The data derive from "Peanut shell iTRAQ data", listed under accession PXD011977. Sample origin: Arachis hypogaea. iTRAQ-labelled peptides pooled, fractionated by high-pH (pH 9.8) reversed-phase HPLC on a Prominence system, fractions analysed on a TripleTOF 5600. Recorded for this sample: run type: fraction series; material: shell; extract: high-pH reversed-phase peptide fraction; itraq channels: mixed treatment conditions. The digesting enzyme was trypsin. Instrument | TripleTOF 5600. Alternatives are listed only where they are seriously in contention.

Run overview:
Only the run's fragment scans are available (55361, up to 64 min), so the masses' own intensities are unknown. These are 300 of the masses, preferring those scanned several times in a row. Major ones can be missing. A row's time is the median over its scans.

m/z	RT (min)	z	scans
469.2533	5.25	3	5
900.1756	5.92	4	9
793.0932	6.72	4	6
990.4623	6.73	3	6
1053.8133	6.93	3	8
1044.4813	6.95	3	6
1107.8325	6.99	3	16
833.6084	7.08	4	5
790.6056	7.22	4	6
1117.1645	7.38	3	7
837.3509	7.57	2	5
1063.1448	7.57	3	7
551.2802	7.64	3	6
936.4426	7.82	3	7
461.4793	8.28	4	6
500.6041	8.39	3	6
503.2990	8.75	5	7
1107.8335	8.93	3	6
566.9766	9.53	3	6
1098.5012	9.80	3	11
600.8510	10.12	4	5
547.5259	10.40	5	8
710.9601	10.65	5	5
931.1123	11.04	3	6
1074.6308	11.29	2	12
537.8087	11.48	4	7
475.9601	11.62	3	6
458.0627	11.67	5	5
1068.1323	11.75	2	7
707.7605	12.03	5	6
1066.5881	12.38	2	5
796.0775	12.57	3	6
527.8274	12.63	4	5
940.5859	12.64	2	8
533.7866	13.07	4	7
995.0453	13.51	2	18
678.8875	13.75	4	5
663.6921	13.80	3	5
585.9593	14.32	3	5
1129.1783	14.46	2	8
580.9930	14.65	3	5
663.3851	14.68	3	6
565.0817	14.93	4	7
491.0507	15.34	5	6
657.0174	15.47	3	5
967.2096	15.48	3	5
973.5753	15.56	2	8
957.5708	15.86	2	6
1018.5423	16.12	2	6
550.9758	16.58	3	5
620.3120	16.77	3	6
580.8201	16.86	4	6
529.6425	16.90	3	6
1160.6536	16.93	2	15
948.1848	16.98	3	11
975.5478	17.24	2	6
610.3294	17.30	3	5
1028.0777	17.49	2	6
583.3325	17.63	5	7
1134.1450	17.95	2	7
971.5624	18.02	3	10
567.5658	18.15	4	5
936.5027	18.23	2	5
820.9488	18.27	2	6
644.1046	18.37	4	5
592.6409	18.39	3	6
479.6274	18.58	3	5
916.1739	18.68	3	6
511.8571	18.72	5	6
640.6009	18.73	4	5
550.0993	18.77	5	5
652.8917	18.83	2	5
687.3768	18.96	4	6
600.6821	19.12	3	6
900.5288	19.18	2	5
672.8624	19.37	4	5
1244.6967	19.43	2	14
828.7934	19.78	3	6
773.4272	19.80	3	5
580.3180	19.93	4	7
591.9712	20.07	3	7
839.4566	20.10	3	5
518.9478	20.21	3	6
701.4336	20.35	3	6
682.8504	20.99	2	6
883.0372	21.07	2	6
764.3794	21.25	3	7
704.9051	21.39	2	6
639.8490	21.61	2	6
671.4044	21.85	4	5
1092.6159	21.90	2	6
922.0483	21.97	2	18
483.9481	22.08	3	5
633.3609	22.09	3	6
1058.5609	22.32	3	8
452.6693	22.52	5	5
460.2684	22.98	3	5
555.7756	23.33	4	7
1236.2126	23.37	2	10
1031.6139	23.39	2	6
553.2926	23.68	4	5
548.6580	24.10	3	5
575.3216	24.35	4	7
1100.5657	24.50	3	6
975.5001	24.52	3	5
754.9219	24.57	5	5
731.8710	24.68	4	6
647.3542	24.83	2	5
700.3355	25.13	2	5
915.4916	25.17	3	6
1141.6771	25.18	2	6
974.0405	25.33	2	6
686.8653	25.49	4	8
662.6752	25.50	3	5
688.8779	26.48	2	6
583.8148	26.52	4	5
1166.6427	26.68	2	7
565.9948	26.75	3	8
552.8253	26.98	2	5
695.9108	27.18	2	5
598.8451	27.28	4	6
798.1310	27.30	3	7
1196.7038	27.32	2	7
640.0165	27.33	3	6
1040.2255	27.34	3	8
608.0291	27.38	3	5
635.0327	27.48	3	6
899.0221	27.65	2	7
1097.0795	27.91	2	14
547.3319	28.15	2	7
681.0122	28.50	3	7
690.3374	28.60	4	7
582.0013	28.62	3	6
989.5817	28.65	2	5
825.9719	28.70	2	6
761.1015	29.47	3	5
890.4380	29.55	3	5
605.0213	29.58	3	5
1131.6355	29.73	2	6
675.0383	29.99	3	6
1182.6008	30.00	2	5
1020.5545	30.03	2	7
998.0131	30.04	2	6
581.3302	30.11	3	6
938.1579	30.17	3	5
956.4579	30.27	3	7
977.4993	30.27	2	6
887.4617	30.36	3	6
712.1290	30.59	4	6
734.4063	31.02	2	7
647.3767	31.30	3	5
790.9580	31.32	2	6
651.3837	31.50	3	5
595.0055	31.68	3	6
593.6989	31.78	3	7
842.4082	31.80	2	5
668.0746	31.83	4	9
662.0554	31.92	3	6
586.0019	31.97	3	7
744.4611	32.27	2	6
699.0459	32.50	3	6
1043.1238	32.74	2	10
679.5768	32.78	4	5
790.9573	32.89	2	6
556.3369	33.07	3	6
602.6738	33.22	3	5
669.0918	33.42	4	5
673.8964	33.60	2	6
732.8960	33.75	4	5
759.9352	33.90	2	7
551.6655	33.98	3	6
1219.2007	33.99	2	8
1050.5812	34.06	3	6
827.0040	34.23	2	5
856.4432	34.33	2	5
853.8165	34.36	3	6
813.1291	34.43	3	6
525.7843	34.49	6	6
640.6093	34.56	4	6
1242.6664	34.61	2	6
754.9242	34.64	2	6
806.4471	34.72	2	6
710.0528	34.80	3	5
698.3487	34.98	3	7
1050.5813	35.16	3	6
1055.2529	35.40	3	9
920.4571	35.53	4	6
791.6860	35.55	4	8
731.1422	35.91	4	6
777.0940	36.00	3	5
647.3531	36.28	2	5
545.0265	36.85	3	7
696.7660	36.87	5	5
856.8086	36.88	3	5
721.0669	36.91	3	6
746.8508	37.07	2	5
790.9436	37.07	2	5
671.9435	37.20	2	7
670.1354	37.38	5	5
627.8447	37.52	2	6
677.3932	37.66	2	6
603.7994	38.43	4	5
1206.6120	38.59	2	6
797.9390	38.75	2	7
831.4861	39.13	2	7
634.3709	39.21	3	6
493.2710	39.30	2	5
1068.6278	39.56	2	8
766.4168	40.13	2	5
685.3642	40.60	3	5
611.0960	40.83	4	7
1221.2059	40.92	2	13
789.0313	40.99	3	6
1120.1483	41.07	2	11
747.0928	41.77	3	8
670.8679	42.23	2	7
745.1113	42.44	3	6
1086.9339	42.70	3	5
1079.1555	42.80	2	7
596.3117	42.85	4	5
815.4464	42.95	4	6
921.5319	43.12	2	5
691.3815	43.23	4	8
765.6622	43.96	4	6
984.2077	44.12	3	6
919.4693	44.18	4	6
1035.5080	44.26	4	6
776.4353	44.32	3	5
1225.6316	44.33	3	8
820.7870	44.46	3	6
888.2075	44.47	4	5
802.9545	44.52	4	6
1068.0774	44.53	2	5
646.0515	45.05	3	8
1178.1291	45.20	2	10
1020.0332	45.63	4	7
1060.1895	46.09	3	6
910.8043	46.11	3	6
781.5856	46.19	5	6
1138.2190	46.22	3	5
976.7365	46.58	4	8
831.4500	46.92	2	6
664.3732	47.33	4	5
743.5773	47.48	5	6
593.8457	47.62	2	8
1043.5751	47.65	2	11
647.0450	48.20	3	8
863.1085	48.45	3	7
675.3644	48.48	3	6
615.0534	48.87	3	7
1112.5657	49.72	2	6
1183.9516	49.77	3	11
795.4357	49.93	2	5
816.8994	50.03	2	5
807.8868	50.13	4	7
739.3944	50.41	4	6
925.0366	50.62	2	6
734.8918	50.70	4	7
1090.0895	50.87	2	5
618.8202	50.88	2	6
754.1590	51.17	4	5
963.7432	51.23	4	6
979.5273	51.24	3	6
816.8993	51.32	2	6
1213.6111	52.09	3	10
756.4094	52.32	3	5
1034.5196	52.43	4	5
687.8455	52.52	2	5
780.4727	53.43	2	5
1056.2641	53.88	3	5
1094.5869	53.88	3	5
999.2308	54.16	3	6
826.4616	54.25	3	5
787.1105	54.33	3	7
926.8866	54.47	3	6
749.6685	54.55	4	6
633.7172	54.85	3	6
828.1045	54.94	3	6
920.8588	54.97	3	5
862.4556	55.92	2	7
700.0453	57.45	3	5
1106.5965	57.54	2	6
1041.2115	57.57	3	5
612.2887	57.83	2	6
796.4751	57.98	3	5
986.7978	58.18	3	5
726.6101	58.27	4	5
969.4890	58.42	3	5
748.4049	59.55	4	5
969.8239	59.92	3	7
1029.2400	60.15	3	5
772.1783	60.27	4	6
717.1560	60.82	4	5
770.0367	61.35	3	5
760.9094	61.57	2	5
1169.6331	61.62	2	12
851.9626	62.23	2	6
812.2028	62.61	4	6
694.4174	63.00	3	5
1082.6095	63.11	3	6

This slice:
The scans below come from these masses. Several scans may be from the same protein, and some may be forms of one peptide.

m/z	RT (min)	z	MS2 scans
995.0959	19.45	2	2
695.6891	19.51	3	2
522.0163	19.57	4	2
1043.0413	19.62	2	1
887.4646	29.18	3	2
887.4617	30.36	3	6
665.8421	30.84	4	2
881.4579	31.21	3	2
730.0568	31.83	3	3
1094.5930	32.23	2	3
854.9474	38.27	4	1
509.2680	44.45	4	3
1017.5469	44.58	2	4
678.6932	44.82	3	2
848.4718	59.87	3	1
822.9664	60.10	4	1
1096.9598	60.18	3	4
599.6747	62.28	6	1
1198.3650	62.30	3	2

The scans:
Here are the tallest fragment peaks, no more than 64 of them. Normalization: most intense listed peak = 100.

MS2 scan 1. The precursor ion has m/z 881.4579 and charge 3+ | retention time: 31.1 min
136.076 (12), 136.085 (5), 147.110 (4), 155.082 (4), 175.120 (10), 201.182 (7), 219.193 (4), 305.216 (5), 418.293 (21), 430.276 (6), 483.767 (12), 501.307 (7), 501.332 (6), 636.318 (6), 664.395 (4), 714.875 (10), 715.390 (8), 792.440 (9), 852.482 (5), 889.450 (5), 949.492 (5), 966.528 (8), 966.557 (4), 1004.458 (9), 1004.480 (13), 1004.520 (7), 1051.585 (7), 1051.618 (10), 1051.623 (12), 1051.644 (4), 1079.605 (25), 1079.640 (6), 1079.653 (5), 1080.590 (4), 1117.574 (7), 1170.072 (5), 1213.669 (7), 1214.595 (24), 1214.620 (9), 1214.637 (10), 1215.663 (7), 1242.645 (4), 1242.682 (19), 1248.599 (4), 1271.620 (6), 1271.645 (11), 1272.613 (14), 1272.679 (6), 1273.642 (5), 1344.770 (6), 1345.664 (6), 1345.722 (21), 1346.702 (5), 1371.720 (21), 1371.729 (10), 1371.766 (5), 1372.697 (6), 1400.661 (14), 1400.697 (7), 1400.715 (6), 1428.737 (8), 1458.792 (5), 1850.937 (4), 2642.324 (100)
Sequences that fit:
- [iTRAQ8plex]-YRVENLYEGPLDD[Dehydrated]QYAAAIR (fairly confident)
- [iTRAQ8plex]-YRVENLYEGPLD[Dehydrated]DQYAAAIR (doubtful)
Source protein: Tr-type G domain-containing protein (Ahy_B08g091358, A0A444Y212)
Assignments (first sequence): 175.12 y1; 430.28 y4; 501.31 y5; 792.44 y7; 889.45 y8; 1004.48 y9; 1117.57 y10; 1214.62 y11; 1271.65 y12; 636.32 y12++; 1400.70 y13; 852.48 b4; 966.53 b5; 483.77 b5++; 1079.61 b6; 1242.68 b7; 1371.72 b8; 1428.74 b9; 714.88 b9++; 1850.94 b13; 949.49 b5-NH3; 1051.62 a6; 136.08 immonium Y

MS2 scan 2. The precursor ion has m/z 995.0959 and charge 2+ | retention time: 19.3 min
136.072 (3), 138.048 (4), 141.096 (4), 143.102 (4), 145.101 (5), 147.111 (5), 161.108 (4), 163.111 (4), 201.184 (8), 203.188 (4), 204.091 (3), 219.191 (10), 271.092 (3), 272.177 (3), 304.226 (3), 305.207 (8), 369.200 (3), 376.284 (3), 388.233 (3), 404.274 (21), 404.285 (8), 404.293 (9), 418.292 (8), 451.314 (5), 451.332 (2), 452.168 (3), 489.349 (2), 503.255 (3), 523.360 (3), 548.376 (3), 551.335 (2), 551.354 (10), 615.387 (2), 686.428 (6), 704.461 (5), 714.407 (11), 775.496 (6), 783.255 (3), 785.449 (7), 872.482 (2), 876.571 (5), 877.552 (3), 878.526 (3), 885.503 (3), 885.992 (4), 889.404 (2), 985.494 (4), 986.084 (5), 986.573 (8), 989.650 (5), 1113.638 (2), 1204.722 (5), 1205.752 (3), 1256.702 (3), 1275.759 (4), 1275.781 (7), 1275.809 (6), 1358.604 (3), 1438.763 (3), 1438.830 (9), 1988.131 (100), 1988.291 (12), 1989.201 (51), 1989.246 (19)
Sequences that fit:
- [iTRAQ8plex]-VFYASQLTAK[iTRAQ8plex]PR (confident)
Source protein: Tr-type G domain-containing protein (Ahy_B08g091358, A0A444Y212)
Assignments: 272.18 y2; 704.46 y3; 775.50 y4; 876.57 y5; 989.65 y6; 1204.72 y8; 1275.76 y9; 1438.83 y10; 404.29 b1; 551.35 b2; 714.41 b3; 785.45 b4; 872.48 b5; 1113.64 b7; 376.28 a1; 523.36 a2; 686.43 a3; 986.08 prec-H2O++; 986.57 prec-NH3++

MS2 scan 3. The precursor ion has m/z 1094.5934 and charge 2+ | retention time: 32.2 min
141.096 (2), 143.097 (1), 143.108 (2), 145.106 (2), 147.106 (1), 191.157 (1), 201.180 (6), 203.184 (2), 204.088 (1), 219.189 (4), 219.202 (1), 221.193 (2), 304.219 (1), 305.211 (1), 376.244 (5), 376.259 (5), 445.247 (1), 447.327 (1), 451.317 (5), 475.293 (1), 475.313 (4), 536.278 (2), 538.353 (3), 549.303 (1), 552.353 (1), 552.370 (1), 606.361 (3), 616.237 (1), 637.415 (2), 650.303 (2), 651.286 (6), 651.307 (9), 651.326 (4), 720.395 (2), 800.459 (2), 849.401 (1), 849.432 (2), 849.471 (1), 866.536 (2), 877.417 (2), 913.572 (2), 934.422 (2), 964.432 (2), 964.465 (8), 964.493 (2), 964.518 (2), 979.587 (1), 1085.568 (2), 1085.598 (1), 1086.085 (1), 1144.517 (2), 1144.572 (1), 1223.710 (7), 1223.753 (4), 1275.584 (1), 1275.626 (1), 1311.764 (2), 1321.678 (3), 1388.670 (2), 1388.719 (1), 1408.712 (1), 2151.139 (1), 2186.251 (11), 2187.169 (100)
Sequences that fit:
- [iTRAQ8plex]-AC[Carbamidomethyl]DPEGPLMLYVSK[iTRAQ8plex] (confident)
Source protein: Tr-type G domain-containing protein (Ahy_B08g091358, A0A444Y212)
Assignments: 451.32 y1; 538.35 y2; 637.42 y3; 913.57 y5; 1311.76 y9; 376.24 b1; 536.28 b2; 651.31 b3; 877.42 b5; 934.42 b6; 1144.57 b8; 1275.58 b9; 1388.67 b10; 849.40 a5; 1085.57 prec-H2O++; 1086.09 prec-NH3++; 305.21 intact tag

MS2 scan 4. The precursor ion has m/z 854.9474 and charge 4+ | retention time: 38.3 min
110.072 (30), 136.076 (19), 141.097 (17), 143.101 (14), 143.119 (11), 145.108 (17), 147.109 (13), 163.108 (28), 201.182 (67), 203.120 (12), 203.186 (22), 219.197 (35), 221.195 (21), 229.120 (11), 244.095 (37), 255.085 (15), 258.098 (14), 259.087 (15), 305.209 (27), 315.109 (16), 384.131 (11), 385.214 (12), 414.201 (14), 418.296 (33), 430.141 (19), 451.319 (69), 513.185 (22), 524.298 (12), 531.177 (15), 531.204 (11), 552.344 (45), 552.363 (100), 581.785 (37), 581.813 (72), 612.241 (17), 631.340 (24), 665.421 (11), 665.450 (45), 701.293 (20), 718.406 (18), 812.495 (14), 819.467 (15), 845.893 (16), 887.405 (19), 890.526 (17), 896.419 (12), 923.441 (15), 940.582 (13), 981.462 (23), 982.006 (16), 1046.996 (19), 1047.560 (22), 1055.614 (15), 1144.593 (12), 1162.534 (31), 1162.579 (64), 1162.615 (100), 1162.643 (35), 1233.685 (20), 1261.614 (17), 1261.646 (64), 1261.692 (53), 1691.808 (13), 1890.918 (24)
Sequences that fit:
- [iTRAQ8plex]-RQETVEDVPC[Carbamidomethyl]GN[Deamidated]TVAMVGLDQFITK[iTRAQ8plex] (fairly confident)
Source protein: Tr-type G domain-containing protein (Ahy_B08g091358, A0A444Y212)
Assignments: 451.32 y1; 552.36 y2; 665.45 y3; 940.58 y5; 1055.61 y6; 718.41 b3; 819.47 b4; 1047.56 b6; 524.30 b6++; 1162.62 b7; 581.81 b7++; 1261.69 b8; 631.34 b8++; 845.89 b12++; 896.42 b13++; 1890.92 b14; 981.46 b15++; 1047.00 b16++; 1144.59 b7-H2O; 887.41 b13-H2O++; 229.12 internal-VE; 244.10 internal-DQ; 414.20 internal-GLDQ; 430.14 internal-PC[Carbamidomethyl]GN[Deamidated]

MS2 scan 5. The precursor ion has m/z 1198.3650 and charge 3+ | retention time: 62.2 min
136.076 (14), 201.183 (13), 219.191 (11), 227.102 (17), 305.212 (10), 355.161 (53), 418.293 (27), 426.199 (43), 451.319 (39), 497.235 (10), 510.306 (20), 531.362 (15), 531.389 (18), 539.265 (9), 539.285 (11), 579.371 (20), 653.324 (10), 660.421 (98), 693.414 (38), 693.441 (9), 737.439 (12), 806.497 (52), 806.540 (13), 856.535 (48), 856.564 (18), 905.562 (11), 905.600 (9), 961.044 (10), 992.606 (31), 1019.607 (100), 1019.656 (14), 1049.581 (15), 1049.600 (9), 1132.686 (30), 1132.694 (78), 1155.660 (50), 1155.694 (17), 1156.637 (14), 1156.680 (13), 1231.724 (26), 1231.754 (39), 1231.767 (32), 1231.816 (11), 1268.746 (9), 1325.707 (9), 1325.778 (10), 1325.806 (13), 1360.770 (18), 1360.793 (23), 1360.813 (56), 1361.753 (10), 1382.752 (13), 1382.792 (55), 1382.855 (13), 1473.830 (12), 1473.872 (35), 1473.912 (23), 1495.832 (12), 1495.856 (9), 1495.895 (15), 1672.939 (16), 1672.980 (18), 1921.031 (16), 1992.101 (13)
Sequences that fit:
- [iTRAQ8plex]-LLEPVYLVEIQAPEQALGGIYSVLNQK[iTRAQ8plex] (confident)
Source protein: Tr-type G domain-containing protein (Ahy_B08g091358, A0A444Y212)
Assignments: 451.32 y1; 579.37 y2; 693.41 y3; 806.50 y4; 905.56 y5; 992.61 y6; 1155.66 y7; 1268.75 y8; 1325.78 y9; 1382.79 y10; 1495.90 y11; 1921.03 y15; 961.04 y15++; 1992.10 y16; 418.29 b1; 531.39 b2; 660.42 b3; 856.54 b5; 1019.61 b6; 1132.69 b7; 1231.75 b8; 1360.79 b9; 1473.87 b10; 1672.98 b12; 1360.77 y22-NH3++; 227.10 internal-EP; 355.16 internal-PEQ; 426.20 internal-QAPE; 136.08 immonium Y; 305.21 intact tag

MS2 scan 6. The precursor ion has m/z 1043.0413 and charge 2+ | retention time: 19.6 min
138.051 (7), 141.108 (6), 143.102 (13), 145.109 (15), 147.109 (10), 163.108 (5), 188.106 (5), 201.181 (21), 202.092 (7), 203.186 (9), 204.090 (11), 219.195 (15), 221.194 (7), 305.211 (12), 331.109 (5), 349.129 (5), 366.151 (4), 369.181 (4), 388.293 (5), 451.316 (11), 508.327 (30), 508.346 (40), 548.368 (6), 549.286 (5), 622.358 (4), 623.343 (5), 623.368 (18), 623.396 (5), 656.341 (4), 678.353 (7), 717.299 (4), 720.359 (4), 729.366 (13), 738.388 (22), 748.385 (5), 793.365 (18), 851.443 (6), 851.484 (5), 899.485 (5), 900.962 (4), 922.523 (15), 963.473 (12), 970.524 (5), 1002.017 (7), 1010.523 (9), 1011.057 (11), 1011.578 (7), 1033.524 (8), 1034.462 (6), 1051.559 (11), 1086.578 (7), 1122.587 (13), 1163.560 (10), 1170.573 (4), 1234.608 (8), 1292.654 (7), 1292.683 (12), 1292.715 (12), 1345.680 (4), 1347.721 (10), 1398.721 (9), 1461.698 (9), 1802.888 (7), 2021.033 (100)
Sequences that fit:
- [iTRAQ8plex]-PM[Oxidation]EDGLAEAIDDGK[iTRAQ8plex] (fairly confident)
- [iTRAQ8plex]-P[Oxidation]MEDGLAEAIDDGK[iTRAQ8plex] (doubtful)
Source protein: Tr-type G domain-containing protein (Ahy_B08g091358, A0A444Y212)
Assignments (first sequence): 451.32 y1; 508.35 y2; 623.37 y3; 738.39 y4; 851.48 y5; 922.52 y6; 1051.56 y7; 1122.59 y8; 1292.72 y10; 678.35 b3; 793.37 b4; 963.47 b6; 1163.56 b8; 1234.61 b9; 899.49 b6-CH4SO; 970.52 b7-CH4SO; 305.21 intact tag

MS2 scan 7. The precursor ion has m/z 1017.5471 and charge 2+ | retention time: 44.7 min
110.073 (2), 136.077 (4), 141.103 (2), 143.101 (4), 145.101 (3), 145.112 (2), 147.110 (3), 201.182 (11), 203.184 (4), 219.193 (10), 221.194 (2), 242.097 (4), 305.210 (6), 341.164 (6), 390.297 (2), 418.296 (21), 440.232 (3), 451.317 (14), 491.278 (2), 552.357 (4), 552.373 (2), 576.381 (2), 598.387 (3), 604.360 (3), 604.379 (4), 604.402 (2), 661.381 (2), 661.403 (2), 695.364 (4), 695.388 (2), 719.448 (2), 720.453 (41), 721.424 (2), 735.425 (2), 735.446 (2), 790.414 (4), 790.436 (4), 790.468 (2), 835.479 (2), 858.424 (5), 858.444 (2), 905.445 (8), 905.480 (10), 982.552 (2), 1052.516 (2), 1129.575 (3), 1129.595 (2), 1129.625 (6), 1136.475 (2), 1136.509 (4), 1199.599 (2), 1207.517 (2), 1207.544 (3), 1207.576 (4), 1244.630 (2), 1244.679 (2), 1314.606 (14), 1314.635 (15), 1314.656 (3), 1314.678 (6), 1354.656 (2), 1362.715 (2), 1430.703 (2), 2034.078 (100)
Sequences that fit:
- [iTRAQ8plex]-LWGEN[Deamidated]FFDPATK[iTRAQ8plex] (confident)
Source protein: Tr-type G domain-containing protein (Ahy_B08g091358, A0A444Y212)
Assignments: 451.32 y1; 552.37 y2; 720.45 y4; 835.48 y5; 982.55 y6; 1129.63 y7; 1244.63 y8; 1430.70 y10; 418.30 b1; 604.38 b2; 661.40 b3; 790.44 b4; 905.48 b5; 1052.52 b6; 1199.60 b7; 1314.64 b8; 390.30 a1; 576.38 a2; 2034.08 prec; 305.21 intact tag

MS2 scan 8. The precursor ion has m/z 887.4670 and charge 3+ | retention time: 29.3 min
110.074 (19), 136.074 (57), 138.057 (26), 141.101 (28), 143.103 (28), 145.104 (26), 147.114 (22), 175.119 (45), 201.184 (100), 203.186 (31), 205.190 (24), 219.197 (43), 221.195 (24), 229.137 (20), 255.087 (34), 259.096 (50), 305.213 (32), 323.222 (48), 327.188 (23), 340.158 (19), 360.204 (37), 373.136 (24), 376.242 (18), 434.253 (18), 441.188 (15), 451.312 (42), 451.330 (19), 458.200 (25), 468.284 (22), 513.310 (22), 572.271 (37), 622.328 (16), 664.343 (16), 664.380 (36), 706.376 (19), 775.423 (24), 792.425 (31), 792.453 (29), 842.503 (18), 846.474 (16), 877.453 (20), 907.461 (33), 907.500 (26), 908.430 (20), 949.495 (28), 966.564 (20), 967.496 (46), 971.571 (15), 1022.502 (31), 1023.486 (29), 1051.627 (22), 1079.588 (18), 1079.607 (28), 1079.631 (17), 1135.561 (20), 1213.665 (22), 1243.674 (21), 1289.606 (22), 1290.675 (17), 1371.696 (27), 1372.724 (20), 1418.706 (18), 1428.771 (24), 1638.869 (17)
Relative to scan 1, this peptide measures about 18.03 Da heavier. Shared peaks include scan 1's b6, b8, y1 and y7. Moved by the same mass: scan 1's y8 to 907.46, y9 to 1022.50, y13 to 1418.71.
Sequences that fit:
- [iTRAQ8plex]-YRVENLYEGPLDDQYAAAIR (confident)
Source protein: Tr-type G domain-containing protein (Ahy_B08g091358, A0A444Y212)
Assignments: 175.12 y1; 664.38 y6; 792.43 y7; 907.46 y8; 1022.50 y9; 1135.56 y10; 1418.71 y13; 468.28 b1; 1079.61 b6; 1371.70 b8; 1638.87 b11; 877.45 b12++; 775.42 y7-NH3; 949.50 b5-NH3; 706.38 b9-NH3++; 136.07 immonium Y; 305.21 intact tag

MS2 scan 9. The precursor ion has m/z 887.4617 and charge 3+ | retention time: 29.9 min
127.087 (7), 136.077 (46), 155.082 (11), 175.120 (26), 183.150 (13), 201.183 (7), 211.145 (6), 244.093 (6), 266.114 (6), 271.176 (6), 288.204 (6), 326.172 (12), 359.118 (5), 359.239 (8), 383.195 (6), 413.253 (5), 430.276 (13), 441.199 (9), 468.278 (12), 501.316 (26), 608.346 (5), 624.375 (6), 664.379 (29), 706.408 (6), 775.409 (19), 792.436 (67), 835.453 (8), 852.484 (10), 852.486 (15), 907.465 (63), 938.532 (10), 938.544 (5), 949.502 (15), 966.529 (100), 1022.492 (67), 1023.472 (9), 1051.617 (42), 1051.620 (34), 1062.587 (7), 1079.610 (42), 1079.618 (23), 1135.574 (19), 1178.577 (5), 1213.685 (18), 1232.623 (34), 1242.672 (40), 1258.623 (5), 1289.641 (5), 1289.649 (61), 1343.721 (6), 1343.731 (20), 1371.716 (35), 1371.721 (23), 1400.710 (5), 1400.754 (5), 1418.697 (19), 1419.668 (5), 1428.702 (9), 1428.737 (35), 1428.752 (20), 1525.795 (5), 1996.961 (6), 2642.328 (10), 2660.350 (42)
The same precursor as scan 8. Recurring here: that scan's b8, y1, y6, y7, y8, y9, y10 and y13.
Sequences that fit:
- [iTRAQ8plex]-YRVENLYEGPLDDQYAAAIR (confident)
Source protein: Tr-type G domain-containing protein (Ahy_B08g091358, A0A444Y212)
Assignments: 175.12 y1; 288.20 y2; 359.24 y3; 430.28 y4; 501.32 y5; 664.38 y6; 792.44 y7; 907.47 y8; 1022.49 y9; 1135.57 y10; 1232.62 y11; 1289.65 y12; 1418.70 y13; 468.28 b1; 624.38 b2; 852.49 b4; 966.53 b5; 1079.62 b6; 1242.67 b7; 1371.72 b8; 1428.74 b9; 1525.80 b10; 1996.96 b14; 271.18 y2-NH3; 413.25 y4-NH3; 775.41 y7-NH3; 706.41 b3-NH3; 835.45 b4-NH3; 949.50 b5-NH3; 1062.59 b6-NH3; 1178.58 b18-NH3++; 938.53 a5; 1051.62 a6; 1343.73 a8; 1400.75 a9; 2660.35 prec; 127.09 internal-GP-CO; 155.08 internal-GP; 183.15 internal-PL-CO; 211.15 internal-PL; 244.09 internal-EN; 326.17 internal-PLD; 359.12 internal-DDQ; 383.20 internal-GPLD; 441.20 internal-PLDD; 136.08 immonium Y

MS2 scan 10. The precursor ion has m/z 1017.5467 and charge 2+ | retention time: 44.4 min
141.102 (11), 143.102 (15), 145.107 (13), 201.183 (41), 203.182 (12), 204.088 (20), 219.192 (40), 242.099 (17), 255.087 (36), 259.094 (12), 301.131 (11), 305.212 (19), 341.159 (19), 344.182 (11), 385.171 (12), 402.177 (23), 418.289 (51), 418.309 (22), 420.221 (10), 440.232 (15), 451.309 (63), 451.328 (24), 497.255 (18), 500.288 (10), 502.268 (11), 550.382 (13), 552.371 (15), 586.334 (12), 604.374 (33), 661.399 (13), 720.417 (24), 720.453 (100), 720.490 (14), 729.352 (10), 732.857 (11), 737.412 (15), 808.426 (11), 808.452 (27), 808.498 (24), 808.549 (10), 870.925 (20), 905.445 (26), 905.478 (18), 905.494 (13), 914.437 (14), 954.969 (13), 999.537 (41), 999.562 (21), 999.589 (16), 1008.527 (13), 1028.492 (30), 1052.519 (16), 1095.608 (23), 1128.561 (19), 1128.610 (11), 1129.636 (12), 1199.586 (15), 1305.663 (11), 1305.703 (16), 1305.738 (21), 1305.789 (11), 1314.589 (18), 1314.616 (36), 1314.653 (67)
The same precursor as scan 7 and at about the same time. The peaks in common include that scan's b3, b5, b6, b7, b8, y2, y4 and y7.
Sequences that fit:
- [iTRAQ8plex]-LWGEN[Deamidated]FFDPATK[iTRAQ8plex] (fairly confident)
Source protein: Tr-type G domain-containing protein (Ahy_B08g091358, A0A444Y212)
Assignments: 552.37 y2; 720.45 y4; 1129.64 y7; 418.29 b1; 604.37 b2; 661.40 b3; 905.48 b5; 1052.52 b6; 1199.59 b7; 1314.62 b8; 1008.53 prec-H2O++; 385.17 internal-DPAT; 305.21 intact tag

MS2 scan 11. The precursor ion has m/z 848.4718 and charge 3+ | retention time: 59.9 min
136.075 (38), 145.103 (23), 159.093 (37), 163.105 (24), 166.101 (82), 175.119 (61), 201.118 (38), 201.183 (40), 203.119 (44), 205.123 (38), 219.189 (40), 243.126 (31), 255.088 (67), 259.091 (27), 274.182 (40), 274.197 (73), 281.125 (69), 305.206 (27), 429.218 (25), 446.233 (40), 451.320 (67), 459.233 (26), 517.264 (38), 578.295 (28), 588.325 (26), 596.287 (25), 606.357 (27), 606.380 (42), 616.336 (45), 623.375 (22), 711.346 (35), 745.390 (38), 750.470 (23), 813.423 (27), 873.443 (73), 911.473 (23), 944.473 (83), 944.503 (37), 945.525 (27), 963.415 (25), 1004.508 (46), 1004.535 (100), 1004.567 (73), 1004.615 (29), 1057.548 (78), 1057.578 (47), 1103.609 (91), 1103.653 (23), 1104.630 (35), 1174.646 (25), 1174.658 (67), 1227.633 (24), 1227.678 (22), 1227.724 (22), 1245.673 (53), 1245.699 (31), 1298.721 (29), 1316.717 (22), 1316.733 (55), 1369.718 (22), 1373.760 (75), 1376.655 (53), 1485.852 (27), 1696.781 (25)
Sequences that fit:
- [iTRAQ8plex]-STLTD[Dehydrated]SLVAAAGIIAQEVAGDVR (tentative)
- [iTRAQ8plex]-STLT[Dehydrated]DSLVAAAGIIAQEVAGDVR (doubtful)
- [iTRAQ8plex]-STLTDS[Dehydrated]LVAAAGIIAQEVAGDVR (doubtful)
Source protein: Tr-type G domain-containing protein (Ahy_B08g091358, A0A444Y212)
Assignments (first sequence): 175.12 y1; 446.23 y4; 517.26 y5; 616.34 y6; 745.39 y7; 873.44 y8; 944.47 y9; 1057.58 y10; 1227.68 y12; 1298.72 y13; 1369.72 y14; 606.38 b3; 1004.57 b7; 1103.61 b8; 1174.66 b9; 1245.70 b10; 1316.73 b11; 1373.76 b12

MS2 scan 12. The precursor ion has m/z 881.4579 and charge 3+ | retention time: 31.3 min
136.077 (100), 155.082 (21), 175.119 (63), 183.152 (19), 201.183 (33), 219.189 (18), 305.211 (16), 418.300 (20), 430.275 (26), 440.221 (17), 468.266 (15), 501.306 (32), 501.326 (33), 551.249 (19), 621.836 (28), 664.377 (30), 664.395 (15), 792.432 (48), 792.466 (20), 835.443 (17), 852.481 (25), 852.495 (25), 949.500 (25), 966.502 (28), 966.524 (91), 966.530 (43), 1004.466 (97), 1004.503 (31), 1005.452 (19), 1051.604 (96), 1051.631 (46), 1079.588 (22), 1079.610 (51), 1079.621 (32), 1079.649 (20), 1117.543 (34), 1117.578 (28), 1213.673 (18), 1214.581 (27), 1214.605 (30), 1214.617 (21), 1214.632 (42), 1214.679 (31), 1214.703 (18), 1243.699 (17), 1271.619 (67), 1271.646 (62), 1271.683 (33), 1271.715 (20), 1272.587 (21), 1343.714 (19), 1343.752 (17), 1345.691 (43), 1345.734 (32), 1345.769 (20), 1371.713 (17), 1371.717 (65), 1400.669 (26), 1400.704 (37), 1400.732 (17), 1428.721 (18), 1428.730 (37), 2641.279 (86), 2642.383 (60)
Sequences that fit:
- [iTRAQ8plex]-YRVENLYEGPLDD[Dehydrated]QYAAAIR (tentative)
- [iTRAQ8plex]-YRVENLYEGPLD[Dehydrated]DQYAAAIR (tentative)
Source protein: Tr-type G domain-containing protein (Ahy_B08g091358, A0A444Y212)
Assignments (first sequence): 175.12 y1; 430.28 y4; 501.31 y5; 664.38 y6; 792.43 y7; 1004.47 y9; 1117.58 y10; 1214.62 y11; 1271.65 y12; 1400.67 y13; 852.48 b4; 966.53 b5; 1079.61 b6; 621.84 b7++; 1371.72 b8; 1428.73 b9; 949.50 b5-NH3; 1343.71 a8; 1400.73 a9; 136.08 immonium Y; 305.21 intact tag

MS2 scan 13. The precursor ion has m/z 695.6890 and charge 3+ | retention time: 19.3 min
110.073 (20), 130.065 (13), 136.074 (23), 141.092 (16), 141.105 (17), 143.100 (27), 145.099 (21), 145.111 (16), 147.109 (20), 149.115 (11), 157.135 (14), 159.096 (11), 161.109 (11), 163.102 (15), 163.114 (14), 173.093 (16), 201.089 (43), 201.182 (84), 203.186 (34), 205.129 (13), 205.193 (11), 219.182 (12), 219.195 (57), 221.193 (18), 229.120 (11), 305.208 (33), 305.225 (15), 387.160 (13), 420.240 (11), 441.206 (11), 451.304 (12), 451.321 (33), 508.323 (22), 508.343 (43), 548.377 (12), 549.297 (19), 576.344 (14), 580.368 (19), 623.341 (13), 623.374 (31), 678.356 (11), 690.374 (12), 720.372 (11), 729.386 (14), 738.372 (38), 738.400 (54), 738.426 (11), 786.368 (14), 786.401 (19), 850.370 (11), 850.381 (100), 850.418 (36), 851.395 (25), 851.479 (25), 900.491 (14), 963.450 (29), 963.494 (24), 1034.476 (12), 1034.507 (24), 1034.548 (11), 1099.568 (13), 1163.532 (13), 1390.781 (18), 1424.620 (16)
The same neutral mass as scan 6, at another charge and at about the same time. Recurring here: scan 6's b3, b6, y1, y2, y3, y4 and y5.
Sequences that fit:
- [iTRAQ8plex]-PM[Oxidation]EDGLAEAIDDGK[iTRAQ8plex] (fairly confident)
- [iTRAQ8plex]-P[Oxidation]MEDGLAEAIDDGK[iTRAQ8plex] (doubtful)
Source protein: Tr-type G domain-containing protein (Ahy_B08g091358, A0A444Y212)
Assignments (first sequence): 451.32 y1; 508.34 y2; 623.37 y3; 738.40 y4; 851.48 y5; 549.30 b2; 678.36 b3; 850.38 b5; 963.49 b6; 1034.51 b7; 1163.53 b8; 720.37 y4-H2O; 1034.55 y7-NH3; 786.40 b5-CH4SO; 1099.57 b8-CH4SO

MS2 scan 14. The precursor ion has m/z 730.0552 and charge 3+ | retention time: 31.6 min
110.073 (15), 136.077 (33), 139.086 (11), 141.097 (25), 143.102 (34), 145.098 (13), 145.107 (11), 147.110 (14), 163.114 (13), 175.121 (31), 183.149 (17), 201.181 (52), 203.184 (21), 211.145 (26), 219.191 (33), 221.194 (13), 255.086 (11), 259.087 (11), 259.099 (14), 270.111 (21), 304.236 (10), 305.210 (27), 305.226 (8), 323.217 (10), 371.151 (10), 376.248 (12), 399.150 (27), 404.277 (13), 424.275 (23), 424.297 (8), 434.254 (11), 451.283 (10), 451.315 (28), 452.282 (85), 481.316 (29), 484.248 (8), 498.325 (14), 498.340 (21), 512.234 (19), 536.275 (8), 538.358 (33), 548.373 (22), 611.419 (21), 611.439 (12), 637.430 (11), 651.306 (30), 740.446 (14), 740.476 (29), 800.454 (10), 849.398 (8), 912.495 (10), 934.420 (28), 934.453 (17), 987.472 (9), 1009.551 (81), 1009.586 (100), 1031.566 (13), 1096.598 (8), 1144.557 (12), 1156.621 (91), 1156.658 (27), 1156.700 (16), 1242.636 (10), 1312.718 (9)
Same neutral mass as scan 3, at another charge. The peaks in common include that scan's b1, b2, b3, b6, b8, y1 and y2.
Sequences that fit:
- [iTRAQ8plex]-AC[Carbamidomethyl]DPEGPLMLYVSK[iTRAQ8plex] (fairly confident)
Source protein: Tr-type G domain-containing protein (Ahy_B08g091358, A0A444Y212)
Assignments: 451.32 y1; 538.36 y2; 376.25 b1; 536.28 b2; 651.31 b3; 934.42 b6; 1144.56 b8; 136.08 immonium Y; 305.21 intact tag

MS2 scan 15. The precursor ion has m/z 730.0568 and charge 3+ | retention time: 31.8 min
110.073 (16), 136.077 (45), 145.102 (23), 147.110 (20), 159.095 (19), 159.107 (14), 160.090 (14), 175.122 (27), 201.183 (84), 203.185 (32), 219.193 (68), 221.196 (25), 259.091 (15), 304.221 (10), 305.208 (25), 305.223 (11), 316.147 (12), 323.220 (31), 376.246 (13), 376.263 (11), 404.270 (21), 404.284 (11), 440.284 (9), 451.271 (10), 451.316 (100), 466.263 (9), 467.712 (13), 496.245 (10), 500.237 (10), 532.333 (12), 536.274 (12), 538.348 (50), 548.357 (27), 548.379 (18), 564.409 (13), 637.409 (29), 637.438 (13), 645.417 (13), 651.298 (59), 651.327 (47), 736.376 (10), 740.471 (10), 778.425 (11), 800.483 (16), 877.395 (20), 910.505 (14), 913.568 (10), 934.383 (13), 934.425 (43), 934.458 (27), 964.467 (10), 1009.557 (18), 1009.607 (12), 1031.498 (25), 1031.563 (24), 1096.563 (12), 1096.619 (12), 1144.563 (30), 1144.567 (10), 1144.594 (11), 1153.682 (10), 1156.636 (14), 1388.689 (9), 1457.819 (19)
The same precursor as scan 14 and at about the same time. The peaks in common include that scan's b1, b2, b3, b6, b8, y1 and y2.
Sequences that fit:
- [iTRAQ8plex]-AC[Carbamidomethyl]DPEGPLMLYVSK[iTRAQ8plex] (confident)
Source protein: Tr-type G domain-containing protein (Ahy_B08g091358, A0A444Y212)
Assignments: 451.32 y1; 538.35 y2; 637.41 y3; 800.48 y4; 913.57 y5; 376.25 b1; 536.27 b2; 651.30 b3; 877.40 b5; 934.43 b6; 1144.56 b8; 1388.69 b10; 136.08 immonium Y

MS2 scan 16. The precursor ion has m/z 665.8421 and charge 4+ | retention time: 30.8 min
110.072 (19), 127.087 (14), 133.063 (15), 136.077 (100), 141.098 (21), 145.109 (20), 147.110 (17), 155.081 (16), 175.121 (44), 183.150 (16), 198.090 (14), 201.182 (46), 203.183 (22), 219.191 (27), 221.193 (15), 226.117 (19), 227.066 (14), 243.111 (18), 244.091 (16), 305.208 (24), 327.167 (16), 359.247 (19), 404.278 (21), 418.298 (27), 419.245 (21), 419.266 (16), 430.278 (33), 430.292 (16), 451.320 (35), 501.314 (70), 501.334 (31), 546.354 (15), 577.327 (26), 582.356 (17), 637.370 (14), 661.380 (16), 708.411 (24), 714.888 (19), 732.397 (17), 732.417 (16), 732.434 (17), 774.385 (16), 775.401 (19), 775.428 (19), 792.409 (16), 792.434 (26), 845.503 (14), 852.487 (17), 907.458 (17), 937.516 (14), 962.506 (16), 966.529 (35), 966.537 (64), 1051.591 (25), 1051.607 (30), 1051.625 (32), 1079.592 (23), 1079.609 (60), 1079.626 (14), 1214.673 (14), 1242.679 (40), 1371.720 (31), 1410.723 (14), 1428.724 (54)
Same neutral mass as scan 9, at another charge. The peaks in common include scan 9's b8, b9, y1, y3, y4, y5, y7 and y8.
Sequences that fit:
- [iTRAQ8plex]-YRVENLYEGPLDDQYAAAIR (confident)
Source protein: Tr-type G domain-containing protein (Ahy_B08g091358, A0A444Y212)
Assignments: 175.12 y1; 359.25 y3; 430.28 y4; 501.31 y5; 792.43 y7; 907.46 y8; 852.49 b4; 966.53 b5; 1079.61 b6; 1242.68 b7; 1371.72 b8; 1428.72 b9; 714.89 b9++; 775.40 y7-NH3; 1410.72 b9-H2O; 1051.63 a6; 136.08 immonium Y

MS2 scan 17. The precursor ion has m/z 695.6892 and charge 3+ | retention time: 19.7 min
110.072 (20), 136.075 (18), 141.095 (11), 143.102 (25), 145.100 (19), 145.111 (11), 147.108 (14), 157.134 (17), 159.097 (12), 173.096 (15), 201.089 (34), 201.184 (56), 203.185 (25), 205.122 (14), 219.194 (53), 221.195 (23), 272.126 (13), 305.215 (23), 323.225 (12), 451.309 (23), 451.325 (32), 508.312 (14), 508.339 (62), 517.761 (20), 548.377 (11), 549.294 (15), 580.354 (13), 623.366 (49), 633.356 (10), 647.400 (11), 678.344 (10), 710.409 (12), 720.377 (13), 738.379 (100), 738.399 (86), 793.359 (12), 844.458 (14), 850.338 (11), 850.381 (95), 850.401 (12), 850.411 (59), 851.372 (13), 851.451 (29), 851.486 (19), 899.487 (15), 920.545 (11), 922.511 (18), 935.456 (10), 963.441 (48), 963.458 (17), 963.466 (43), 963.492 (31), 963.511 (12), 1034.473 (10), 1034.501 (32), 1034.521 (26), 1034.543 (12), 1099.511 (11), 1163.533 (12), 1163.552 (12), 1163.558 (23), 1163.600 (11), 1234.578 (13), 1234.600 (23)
The same precursor as scan 13 and at about the same time. Shared peaks include that scan's b3, b7, b8, y1, y2, y3, y4 and y5.
Sequences that fit:
- [iTRAQ8plex]-PM[Oxidation]EDGLAEAIDDGK[iTRAQ8plex] (fairly confident)
- [iTRAQ8plex]-P[Oxidation]MEDGLAEAIDDGK[iTRAQ8plex] (doubtful)
Source protein: Tr-type G domain-containing protein (Ahy_B08g091358, A0A444Y212)
Assignments (first sequence): 451.33 y1; 508.34 y2; 623.37 y3; 738.40 y4; 851.49 y5; 922.51 y6; 549.29 b2; 678.34 b3; 793.36 b4; 850.40 b5; 963.47 b6; 1034.52 b7; 1163.56 b8; 1234.60 b9; 720.38 y4-H2O; 517.76 y7-NH3++; 272.13 internal-AEA; 305.22 intact tag

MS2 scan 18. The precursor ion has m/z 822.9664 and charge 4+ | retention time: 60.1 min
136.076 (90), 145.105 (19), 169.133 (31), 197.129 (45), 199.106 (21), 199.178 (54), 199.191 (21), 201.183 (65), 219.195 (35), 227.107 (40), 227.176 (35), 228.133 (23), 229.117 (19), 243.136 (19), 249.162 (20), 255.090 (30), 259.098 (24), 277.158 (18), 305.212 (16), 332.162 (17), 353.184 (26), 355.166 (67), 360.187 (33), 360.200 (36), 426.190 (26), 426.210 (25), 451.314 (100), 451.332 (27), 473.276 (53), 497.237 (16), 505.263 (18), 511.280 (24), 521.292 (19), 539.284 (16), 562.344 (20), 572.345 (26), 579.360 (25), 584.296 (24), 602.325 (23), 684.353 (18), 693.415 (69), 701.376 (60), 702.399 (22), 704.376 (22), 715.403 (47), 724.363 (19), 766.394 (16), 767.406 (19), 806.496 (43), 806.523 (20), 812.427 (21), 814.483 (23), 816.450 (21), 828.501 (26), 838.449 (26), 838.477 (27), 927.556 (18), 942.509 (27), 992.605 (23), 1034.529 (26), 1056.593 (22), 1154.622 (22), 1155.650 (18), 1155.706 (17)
Relative to scan 5, this peptide measures about 304.24 Da lighter. Recurring here: that scan's y1, y3, y4, y6 and y7.
Sequences that fit:
- LLEPVYLVEIQAPEQALGGIYSVLNQK[iTRAQ8plex] (fairly confident)
Source protein: Tr-type G domain-containing protein (Ahy_B08g091358, A0A444Y212)
Assignments: 451.31 y1; 693.42 y3; 806.50 y4; 992.61 y6; 1155.65 y7; 227.18 b2; 715.40 b6; 828.50 b7; 927.56 b8; 1056.59 b9; 562.34 y2-NH3; 199.18 a2; 228.13 internal-LGG; 473.28 internal-PVYL; 505.26 internal-YLVE; 539.28 internal-PEQAL; 572.35 internal-PVYLV; 136.08 immonium Y; 305.21 intact tag

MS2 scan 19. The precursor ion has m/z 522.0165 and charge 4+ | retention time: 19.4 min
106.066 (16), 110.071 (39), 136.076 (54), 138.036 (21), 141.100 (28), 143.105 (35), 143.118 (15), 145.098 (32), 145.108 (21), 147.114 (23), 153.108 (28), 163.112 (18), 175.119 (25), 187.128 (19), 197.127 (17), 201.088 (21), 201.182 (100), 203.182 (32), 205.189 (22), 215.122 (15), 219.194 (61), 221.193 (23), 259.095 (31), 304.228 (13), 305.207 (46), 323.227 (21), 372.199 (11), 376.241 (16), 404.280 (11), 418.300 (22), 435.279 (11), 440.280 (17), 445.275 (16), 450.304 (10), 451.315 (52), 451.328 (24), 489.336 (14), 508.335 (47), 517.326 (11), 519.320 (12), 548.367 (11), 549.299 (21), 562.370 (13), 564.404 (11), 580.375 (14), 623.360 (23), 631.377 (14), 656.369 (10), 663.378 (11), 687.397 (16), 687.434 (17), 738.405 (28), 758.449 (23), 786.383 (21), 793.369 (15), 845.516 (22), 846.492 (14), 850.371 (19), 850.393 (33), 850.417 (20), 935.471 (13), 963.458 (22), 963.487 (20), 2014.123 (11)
Same neutral mass as scan 13, at another charge and at about the same time. Recurring here: scan 13's b2, b5, b6, y1, y2, y3 and y4.
Sequences that fit:
- [iTRAQ8plex]-PM[Oxidation]EDGLAEAIDDGK[iTRAQ8plex] (fairly confident)
- [iTRAQ8plex]-P[Oxidation]MEDGLAEAIDDGK[iTRAQ8plex] (doubtful)
Source protein: Tr-type G domain-containing protein (Ahy_B08g091358, A0A444Y212)
Assignments (first sequence): 451.32 y1; 508.34 y2; 623.36 y3; 738.41 y4; 549.30 b2; 793.37 b4; 850.39 b5; 963.49 b6

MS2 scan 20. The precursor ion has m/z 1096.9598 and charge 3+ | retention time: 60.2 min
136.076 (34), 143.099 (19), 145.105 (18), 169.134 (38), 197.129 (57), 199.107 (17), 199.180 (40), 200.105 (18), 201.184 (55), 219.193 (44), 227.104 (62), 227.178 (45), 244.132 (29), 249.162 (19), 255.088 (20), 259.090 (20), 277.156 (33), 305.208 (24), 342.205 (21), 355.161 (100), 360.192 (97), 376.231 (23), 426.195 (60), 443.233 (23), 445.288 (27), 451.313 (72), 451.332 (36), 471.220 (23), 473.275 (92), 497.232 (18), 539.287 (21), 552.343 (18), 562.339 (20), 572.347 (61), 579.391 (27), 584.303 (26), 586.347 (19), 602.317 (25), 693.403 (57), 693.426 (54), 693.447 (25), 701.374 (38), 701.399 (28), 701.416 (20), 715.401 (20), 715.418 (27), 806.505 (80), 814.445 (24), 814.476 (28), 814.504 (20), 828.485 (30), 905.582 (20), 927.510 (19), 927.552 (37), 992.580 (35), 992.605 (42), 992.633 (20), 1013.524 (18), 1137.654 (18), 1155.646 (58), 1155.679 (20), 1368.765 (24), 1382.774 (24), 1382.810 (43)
The same neutral mass as scan 18, in a different charge state and at about the same time. Shared peaks include that scan's b2, b6, b7, b8, y1, y3, y4 and y6.
Sequences that fit:
- LLEPVYLVEIQAPEQALGGIYSVLNQK[iTRAQ8plex] (confident)
Source protein: Tr-type G domain-containing protein (Ahy_B08g091358, A0A444Y212)
Assignments: 451.31 y1; 693.43 y3; 806.51 y4; 905.58 y5; 992.61 y6; 1155.68 y7; 1382.81 y10; 227.18 b2; 552.34 b5; 715.40 b6; 828.49 b7; 927.55 b8; 1368.77 b12; 1137.65 y7-H2O; 199.18 a2; 342.21 internal-LVE; 355.16 internal-PEQ; 360.19 internal-PVY; 473.28 internal-PVYL; 539.29 internal-PEQAL; 572.35 internal-PVYLV; 136.08 immonium Y

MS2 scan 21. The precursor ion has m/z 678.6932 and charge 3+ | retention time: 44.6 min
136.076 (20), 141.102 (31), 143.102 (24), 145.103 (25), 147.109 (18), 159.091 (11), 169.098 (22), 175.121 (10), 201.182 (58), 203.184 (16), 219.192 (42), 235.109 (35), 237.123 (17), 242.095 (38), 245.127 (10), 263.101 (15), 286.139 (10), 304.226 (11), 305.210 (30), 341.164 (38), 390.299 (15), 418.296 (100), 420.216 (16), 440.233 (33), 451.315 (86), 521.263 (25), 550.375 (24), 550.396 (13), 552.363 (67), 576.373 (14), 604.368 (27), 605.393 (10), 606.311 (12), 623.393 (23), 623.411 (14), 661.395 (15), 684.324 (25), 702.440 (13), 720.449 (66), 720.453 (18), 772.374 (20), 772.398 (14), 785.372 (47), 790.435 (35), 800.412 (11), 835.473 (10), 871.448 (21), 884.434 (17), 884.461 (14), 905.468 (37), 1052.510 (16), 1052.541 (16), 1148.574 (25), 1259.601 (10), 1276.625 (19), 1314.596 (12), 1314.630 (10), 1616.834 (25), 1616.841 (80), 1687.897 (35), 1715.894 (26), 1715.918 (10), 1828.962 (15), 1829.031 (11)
Same neutral mass as scan 10, in a different charge state and at about the same time. Shared peaks include scan 10's b1, b2, b3, b5, b6, b8, y2 and y4.
Sequences that fit:
- [iTRAQ8plex]-LWGEN[Deamidated]FFDPATK[iTRAQ8plex] (confident)
Source protein: Tr-type G domain-containing protein (Ahy_B08g091358, A0A444Y212)
Assignments: 451.32 y1; 552.36 y2; 623.41 y3; 720.45 y4; 835.47 y5; 418.30 b1; 604.37 b2; 661.40 b3; 790.44 b4; 905.47 b5; 1052.54 b6; 1314.63 b8; 605.39 y3-H2O; 702.44 y4-H2O; 390.30 a1; 576.37 a2; 159.09 immonium W; 305.21 intact tag

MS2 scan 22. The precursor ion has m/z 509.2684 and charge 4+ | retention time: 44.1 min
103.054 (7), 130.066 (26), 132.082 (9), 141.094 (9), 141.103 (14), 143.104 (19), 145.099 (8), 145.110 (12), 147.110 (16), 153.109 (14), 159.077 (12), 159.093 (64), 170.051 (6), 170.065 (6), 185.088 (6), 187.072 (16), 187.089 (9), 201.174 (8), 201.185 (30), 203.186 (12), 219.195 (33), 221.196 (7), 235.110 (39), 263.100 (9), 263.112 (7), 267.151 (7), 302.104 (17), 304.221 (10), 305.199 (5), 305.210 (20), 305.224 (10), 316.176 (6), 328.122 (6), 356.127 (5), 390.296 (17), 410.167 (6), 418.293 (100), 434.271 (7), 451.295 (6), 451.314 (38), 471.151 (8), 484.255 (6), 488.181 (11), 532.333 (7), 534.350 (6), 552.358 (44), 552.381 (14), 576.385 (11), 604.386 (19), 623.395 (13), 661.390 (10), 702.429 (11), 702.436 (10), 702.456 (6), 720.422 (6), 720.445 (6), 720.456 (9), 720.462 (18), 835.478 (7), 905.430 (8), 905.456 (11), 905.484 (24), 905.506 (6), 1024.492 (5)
Same neutral mass as scan 21, in a different charge state. The peaks in common include scan 21's b1, b3, b5, y1, y2, y4 and y5.
Sequences that fit:
- [iTRAQ8plex]-LWGEN[Deamidated]FFDPATK[iTRAQ8plex] (fairly confident)
Source protein: Tr-type G domain-containing protein (Ahy_B08g091358, A0A444Y212)
Assignments: 451.31 y1; 552.36 y2; 623.40 y3; 720.46 y4; 835.48 y5; 418.29 b1; 661.39 b3; 905.46 b5; 534.35 y2-H2O; 702.44 y4-H2O; 390.30 a1; 576.39 a2; 410.17 internal-N[Deamidated]FF; 159.09 immonium W; 305.21 intact tag

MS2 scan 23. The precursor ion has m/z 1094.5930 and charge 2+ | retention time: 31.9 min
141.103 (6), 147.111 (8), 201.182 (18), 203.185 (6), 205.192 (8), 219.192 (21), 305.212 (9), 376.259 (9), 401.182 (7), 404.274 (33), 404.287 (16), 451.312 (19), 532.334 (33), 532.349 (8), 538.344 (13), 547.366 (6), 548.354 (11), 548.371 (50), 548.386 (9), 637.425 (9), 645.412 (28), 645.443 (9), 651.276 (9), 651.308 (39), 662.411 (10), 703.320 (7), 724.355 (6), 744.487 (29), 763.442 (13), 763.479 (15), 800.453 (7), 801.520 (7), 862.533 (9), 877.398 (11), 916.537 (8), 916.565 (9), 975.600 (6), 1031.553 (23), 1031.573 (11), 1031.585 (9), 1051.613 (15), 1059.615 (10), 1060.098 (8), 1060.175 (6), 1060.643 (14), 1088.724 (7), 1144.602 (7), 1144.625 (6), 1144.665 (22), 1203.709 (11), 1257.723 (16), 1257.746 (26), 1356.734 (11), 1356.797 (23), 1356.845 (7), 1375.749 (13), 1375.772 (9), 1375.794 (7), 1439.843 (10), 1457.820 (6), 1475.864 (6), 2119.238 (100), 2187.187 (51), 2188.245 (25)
Same precursor as scan 3 and at about the same time. Shared peaks include scan 3's b3, b5, y1, y2 and y3.
Sequences that fit:
- [iTRAQ8plex]-AC[Carbamidomethyl]DPEGPLMLYVSK[iTRAQ8plex] (fairly confident)
Source protein: Tr-type G domain-containing protein (Ahy_B08g091358, A0A444Y212)
Assignments: 451.31 y1; 538.34 y2; 637.43 y3; 651.31 b3; 877.40 b5; 305.21 intact tag

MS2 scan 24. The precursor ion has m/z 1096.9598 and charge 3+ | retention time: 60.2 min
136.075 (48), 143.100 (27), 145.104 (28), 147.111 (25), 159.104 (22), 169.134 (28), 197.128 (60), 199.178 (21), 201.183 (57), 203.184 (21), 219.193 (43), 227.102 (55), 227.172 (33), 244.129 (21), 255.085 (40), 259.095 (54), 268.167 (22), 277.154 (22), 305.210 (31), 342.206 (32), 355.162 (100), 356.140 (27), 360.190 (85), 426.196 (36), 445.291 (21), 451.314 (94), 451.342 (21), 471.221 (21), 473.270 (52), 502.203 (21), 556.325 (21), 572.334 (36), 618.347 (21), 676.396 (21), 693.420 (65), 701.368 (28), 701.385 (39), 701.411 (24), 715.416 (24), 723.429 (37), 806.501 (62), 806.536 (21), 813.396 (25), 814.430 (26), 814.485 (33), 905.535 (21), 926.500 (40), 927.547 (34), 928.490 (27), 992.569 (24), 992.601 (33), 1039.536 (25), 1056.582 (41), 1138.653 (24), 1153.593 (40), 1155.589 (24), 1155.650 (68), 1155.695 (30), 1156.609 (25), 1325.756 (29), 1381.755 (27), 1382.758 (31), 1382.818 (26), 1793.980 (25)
Same precursor as scan 20 and at about the same time. Shared peaks include that scan's b2, b6, b8, y1, y3, y4, y6 and y10.
Sequences that fit:
- LLEPVYLVEIQAPEQALGGIYSVLNQK[iTRAQ8plex] (fairly confident)
Source protein: Tr-type G domain-containing protein (Ahy_B08g091358, A0A444Y212)
Assignments: 451.31 y1; 693.42 y3; 806.50 y4; 992.60 y6; 1155.65 y7; 1325.76 y9; 1382.82 y10; 227.17 b2; 715.42 b6; 927.55 b8; 1056.58 b9; 1793.98 b16; 676.40 y3-NH3; 1138.65 y7-NH3; 199.18 a2; 355.16 internal-PEQ; 360.19 internal-PVY; 426.20 internal-QAPE; 473.27 internal-PVYL; 701.39 internal-PVYLVE; 136.08 immonium Y; 305.21 intact tag

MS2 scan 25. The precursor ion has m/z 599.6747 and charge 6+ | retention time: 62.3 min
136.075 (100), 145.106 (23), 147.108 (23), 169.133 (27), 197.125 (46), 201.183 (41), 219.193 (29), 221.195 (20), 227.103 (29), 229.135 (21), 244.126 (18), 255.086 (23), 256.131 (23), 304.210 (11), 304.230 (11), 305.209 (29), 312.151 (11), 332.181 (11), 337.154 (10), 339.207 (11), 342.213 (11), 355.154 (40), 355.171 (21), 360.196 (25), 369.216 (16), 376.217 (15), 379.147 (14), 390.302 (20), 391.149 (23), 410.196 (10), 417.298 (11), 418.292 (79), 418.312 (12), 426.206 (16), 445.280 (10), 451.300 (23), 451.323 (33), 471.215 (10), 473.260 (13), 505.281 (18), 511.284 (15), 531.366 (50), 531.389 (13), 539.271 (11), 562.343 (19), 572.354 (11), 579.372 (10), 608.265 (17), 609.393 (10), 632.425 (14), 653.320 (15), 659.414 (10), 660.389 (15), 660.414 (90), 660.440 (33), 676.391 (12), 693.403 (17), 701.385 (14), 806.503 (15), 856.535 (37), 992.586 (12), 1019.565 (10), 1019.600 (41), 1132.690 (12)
Same neutral mass as scan 5, in a different charge state and at about the same time. Shared peaks include that scan's b5, b6, b7, y1, y2, y3, y4 and y6.
Sequences that fit:
- [iTRAQ8plex]-LLEPVYLVEIQAPEQALGGIYSVLNQK[iTRAQ8plex] (fairly confident)
Source protein: Tr-type G domain-containing protein (Ahy_B08g091358, A0A444Y212)
Assignments: 451.32 y1; 579.37 y2; 693.40 y3; 806.50 y4; 992.59 y6; 511.28 y25^6; 418.29 b1; 531.39 b2; 660.41 b3; 856.54 b5; 1019.60 b6; 1132.69 b7; 562.34 y2-NH3; 676.39 y3-NH3; 390.30 a1; 632.43 a3; 376.22 internal-VYL; 701.39 internal-PVYLVE; 136.08 immonium Y; 305.21 intact tag

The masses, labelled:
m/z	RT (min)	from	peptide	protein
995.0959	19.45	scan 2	[iTRAQ8plex]-VFYASQLTAK[iTRAQ8plex]PR	Tr-type G domain-containing protein (A0A444Y212)
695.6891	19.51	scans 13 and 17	[iTRAQ8plex]-PM[Oxidation]EDGLAEAIDDGK[iTRAQ8plex] (site uncertain)	Tr-type G domain-containing protein (A0A444Y212)
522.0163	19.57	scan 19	[iTRAQ8plex]-PM[Oxidation]EDGLAEAIDDGK[iTRAQ8plex] (site uncertain)	Tr-type G domain-containing protein (A0A444Y212)
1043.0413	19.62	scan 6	[iTRAQ8plex]-PM[Oxidation]EDGLAEAIDDGK[iTRAQ8plex] (site uncertain)	Tr-type G domain-containing protein (A0A444Y212)
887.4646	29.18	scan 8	[iTRAQ8plex]-YRVENLYEGPLDDQYAAAIR	Tr-type G domain-containing protein (A0A444Y212)
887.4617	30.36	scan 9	[iTRAQ8plex]-YRVENLYEGPLDDQYAAAIR	Tr-type G domain-containing protein (A0A444Y212)
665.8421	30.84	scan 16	[iTRAQ8plex]-YRVENLYEGPLDDQYAAAIR	Tr-type G domain-containing protein (A0A444Y212)
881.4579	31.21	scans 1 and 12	[iTRAQ8plex]-YRVENLYEGPLDD[Dehydrated]QYAAAIR (site uncertain)	Tr-type G domain-containing protein (A0A444Y212)
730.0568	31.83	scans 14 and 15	[iTRAQ8plex]-AC[Carbamidomethyl]DPEGPLMLYVSK[iTRAQ8plex]	Tr-type G domain-containing protein (A0A444Y212)
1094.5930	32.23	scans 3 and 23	[iTRAQ8plex]-AC[Carbamidomethyl]DPEGPLMLYVSK[iTRAQ8plex]	Tr-type G domain-containing protein (A0A444Y212)
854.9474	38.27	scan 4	[iTRAQ8plex]-RQETVEDVPC[Carbamidomethyl]GN[Deamidated]TVAMVGLDQFITK[iTRAQ8plex]	Tr-type G domain-containing protein (A0A444Y212)
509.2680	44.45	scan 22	[iTRAQ8plex]-LWGEN[Deamidated]FFDPATK[iTRAQ8plex]	Tr-type G domain-containing protein (A0A444Y212)
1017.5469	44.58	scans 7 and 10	[iTRAQ8plex]-LWGEN[Deamidated]FFDPATK[iTRAQ8plex]	Tr-type G domain-containing protein (A0A444Y212)
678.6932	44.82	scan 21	[iTRAQ8plex]-LWGEN[Deamidated]FFDPATK[iTRAQ8plex]	Tr-type G domain-containing protein (A0A444Y212)
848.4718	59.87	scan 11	[iTRAQ8plex]-STLTD[Dehydrated]SLVAAAGIIAQEVAGDVR (site uncertain)	Tr-type G domain-containing protein (A0A444Y212)
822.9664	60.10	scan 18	LLEPVYLVEIQAPEQALGGIYSVLNQK[iTRAQ8plex]	Tr-type G domain-containing protein (A0A444Y212)
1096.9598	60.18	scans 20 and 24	LLEPVYLVEIQAPEQALGGIYSVLNQK[iTRAQ8plex]	Tr-type G domain-containing protein (A0A444Y212)
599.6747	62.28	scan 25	[iTRAQ8plex]-LLEPVYLVEIQAPEQALGGIYSVLNQK[iTRAQ8plex]	Tr-type G domain-containing protein (A0A444Y212)
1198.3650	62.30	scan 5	[iTRAQ8plex]-LLEPVYLVEIQAPEQALGGIYSVLNQK[iTRAQ8plex]	Tr-type G domain-containing protein (A0A444Y212)

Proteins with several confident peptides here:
- Scans 1, 2, 3, 4, 5, 6, 7, 8, 9, 10, 11, 12, 13, 14, 15, 16, 17, 18, 19, 20, 21, 22, 23, 24 and 25: 8 peptides of Tr-type G domain-containing protein (Ahy_B08g091358, A0A444Y212). These scans cover residues 162-184, 373-384, 478-511, 568-592, 722-735 and 842-880 of its 972 residues.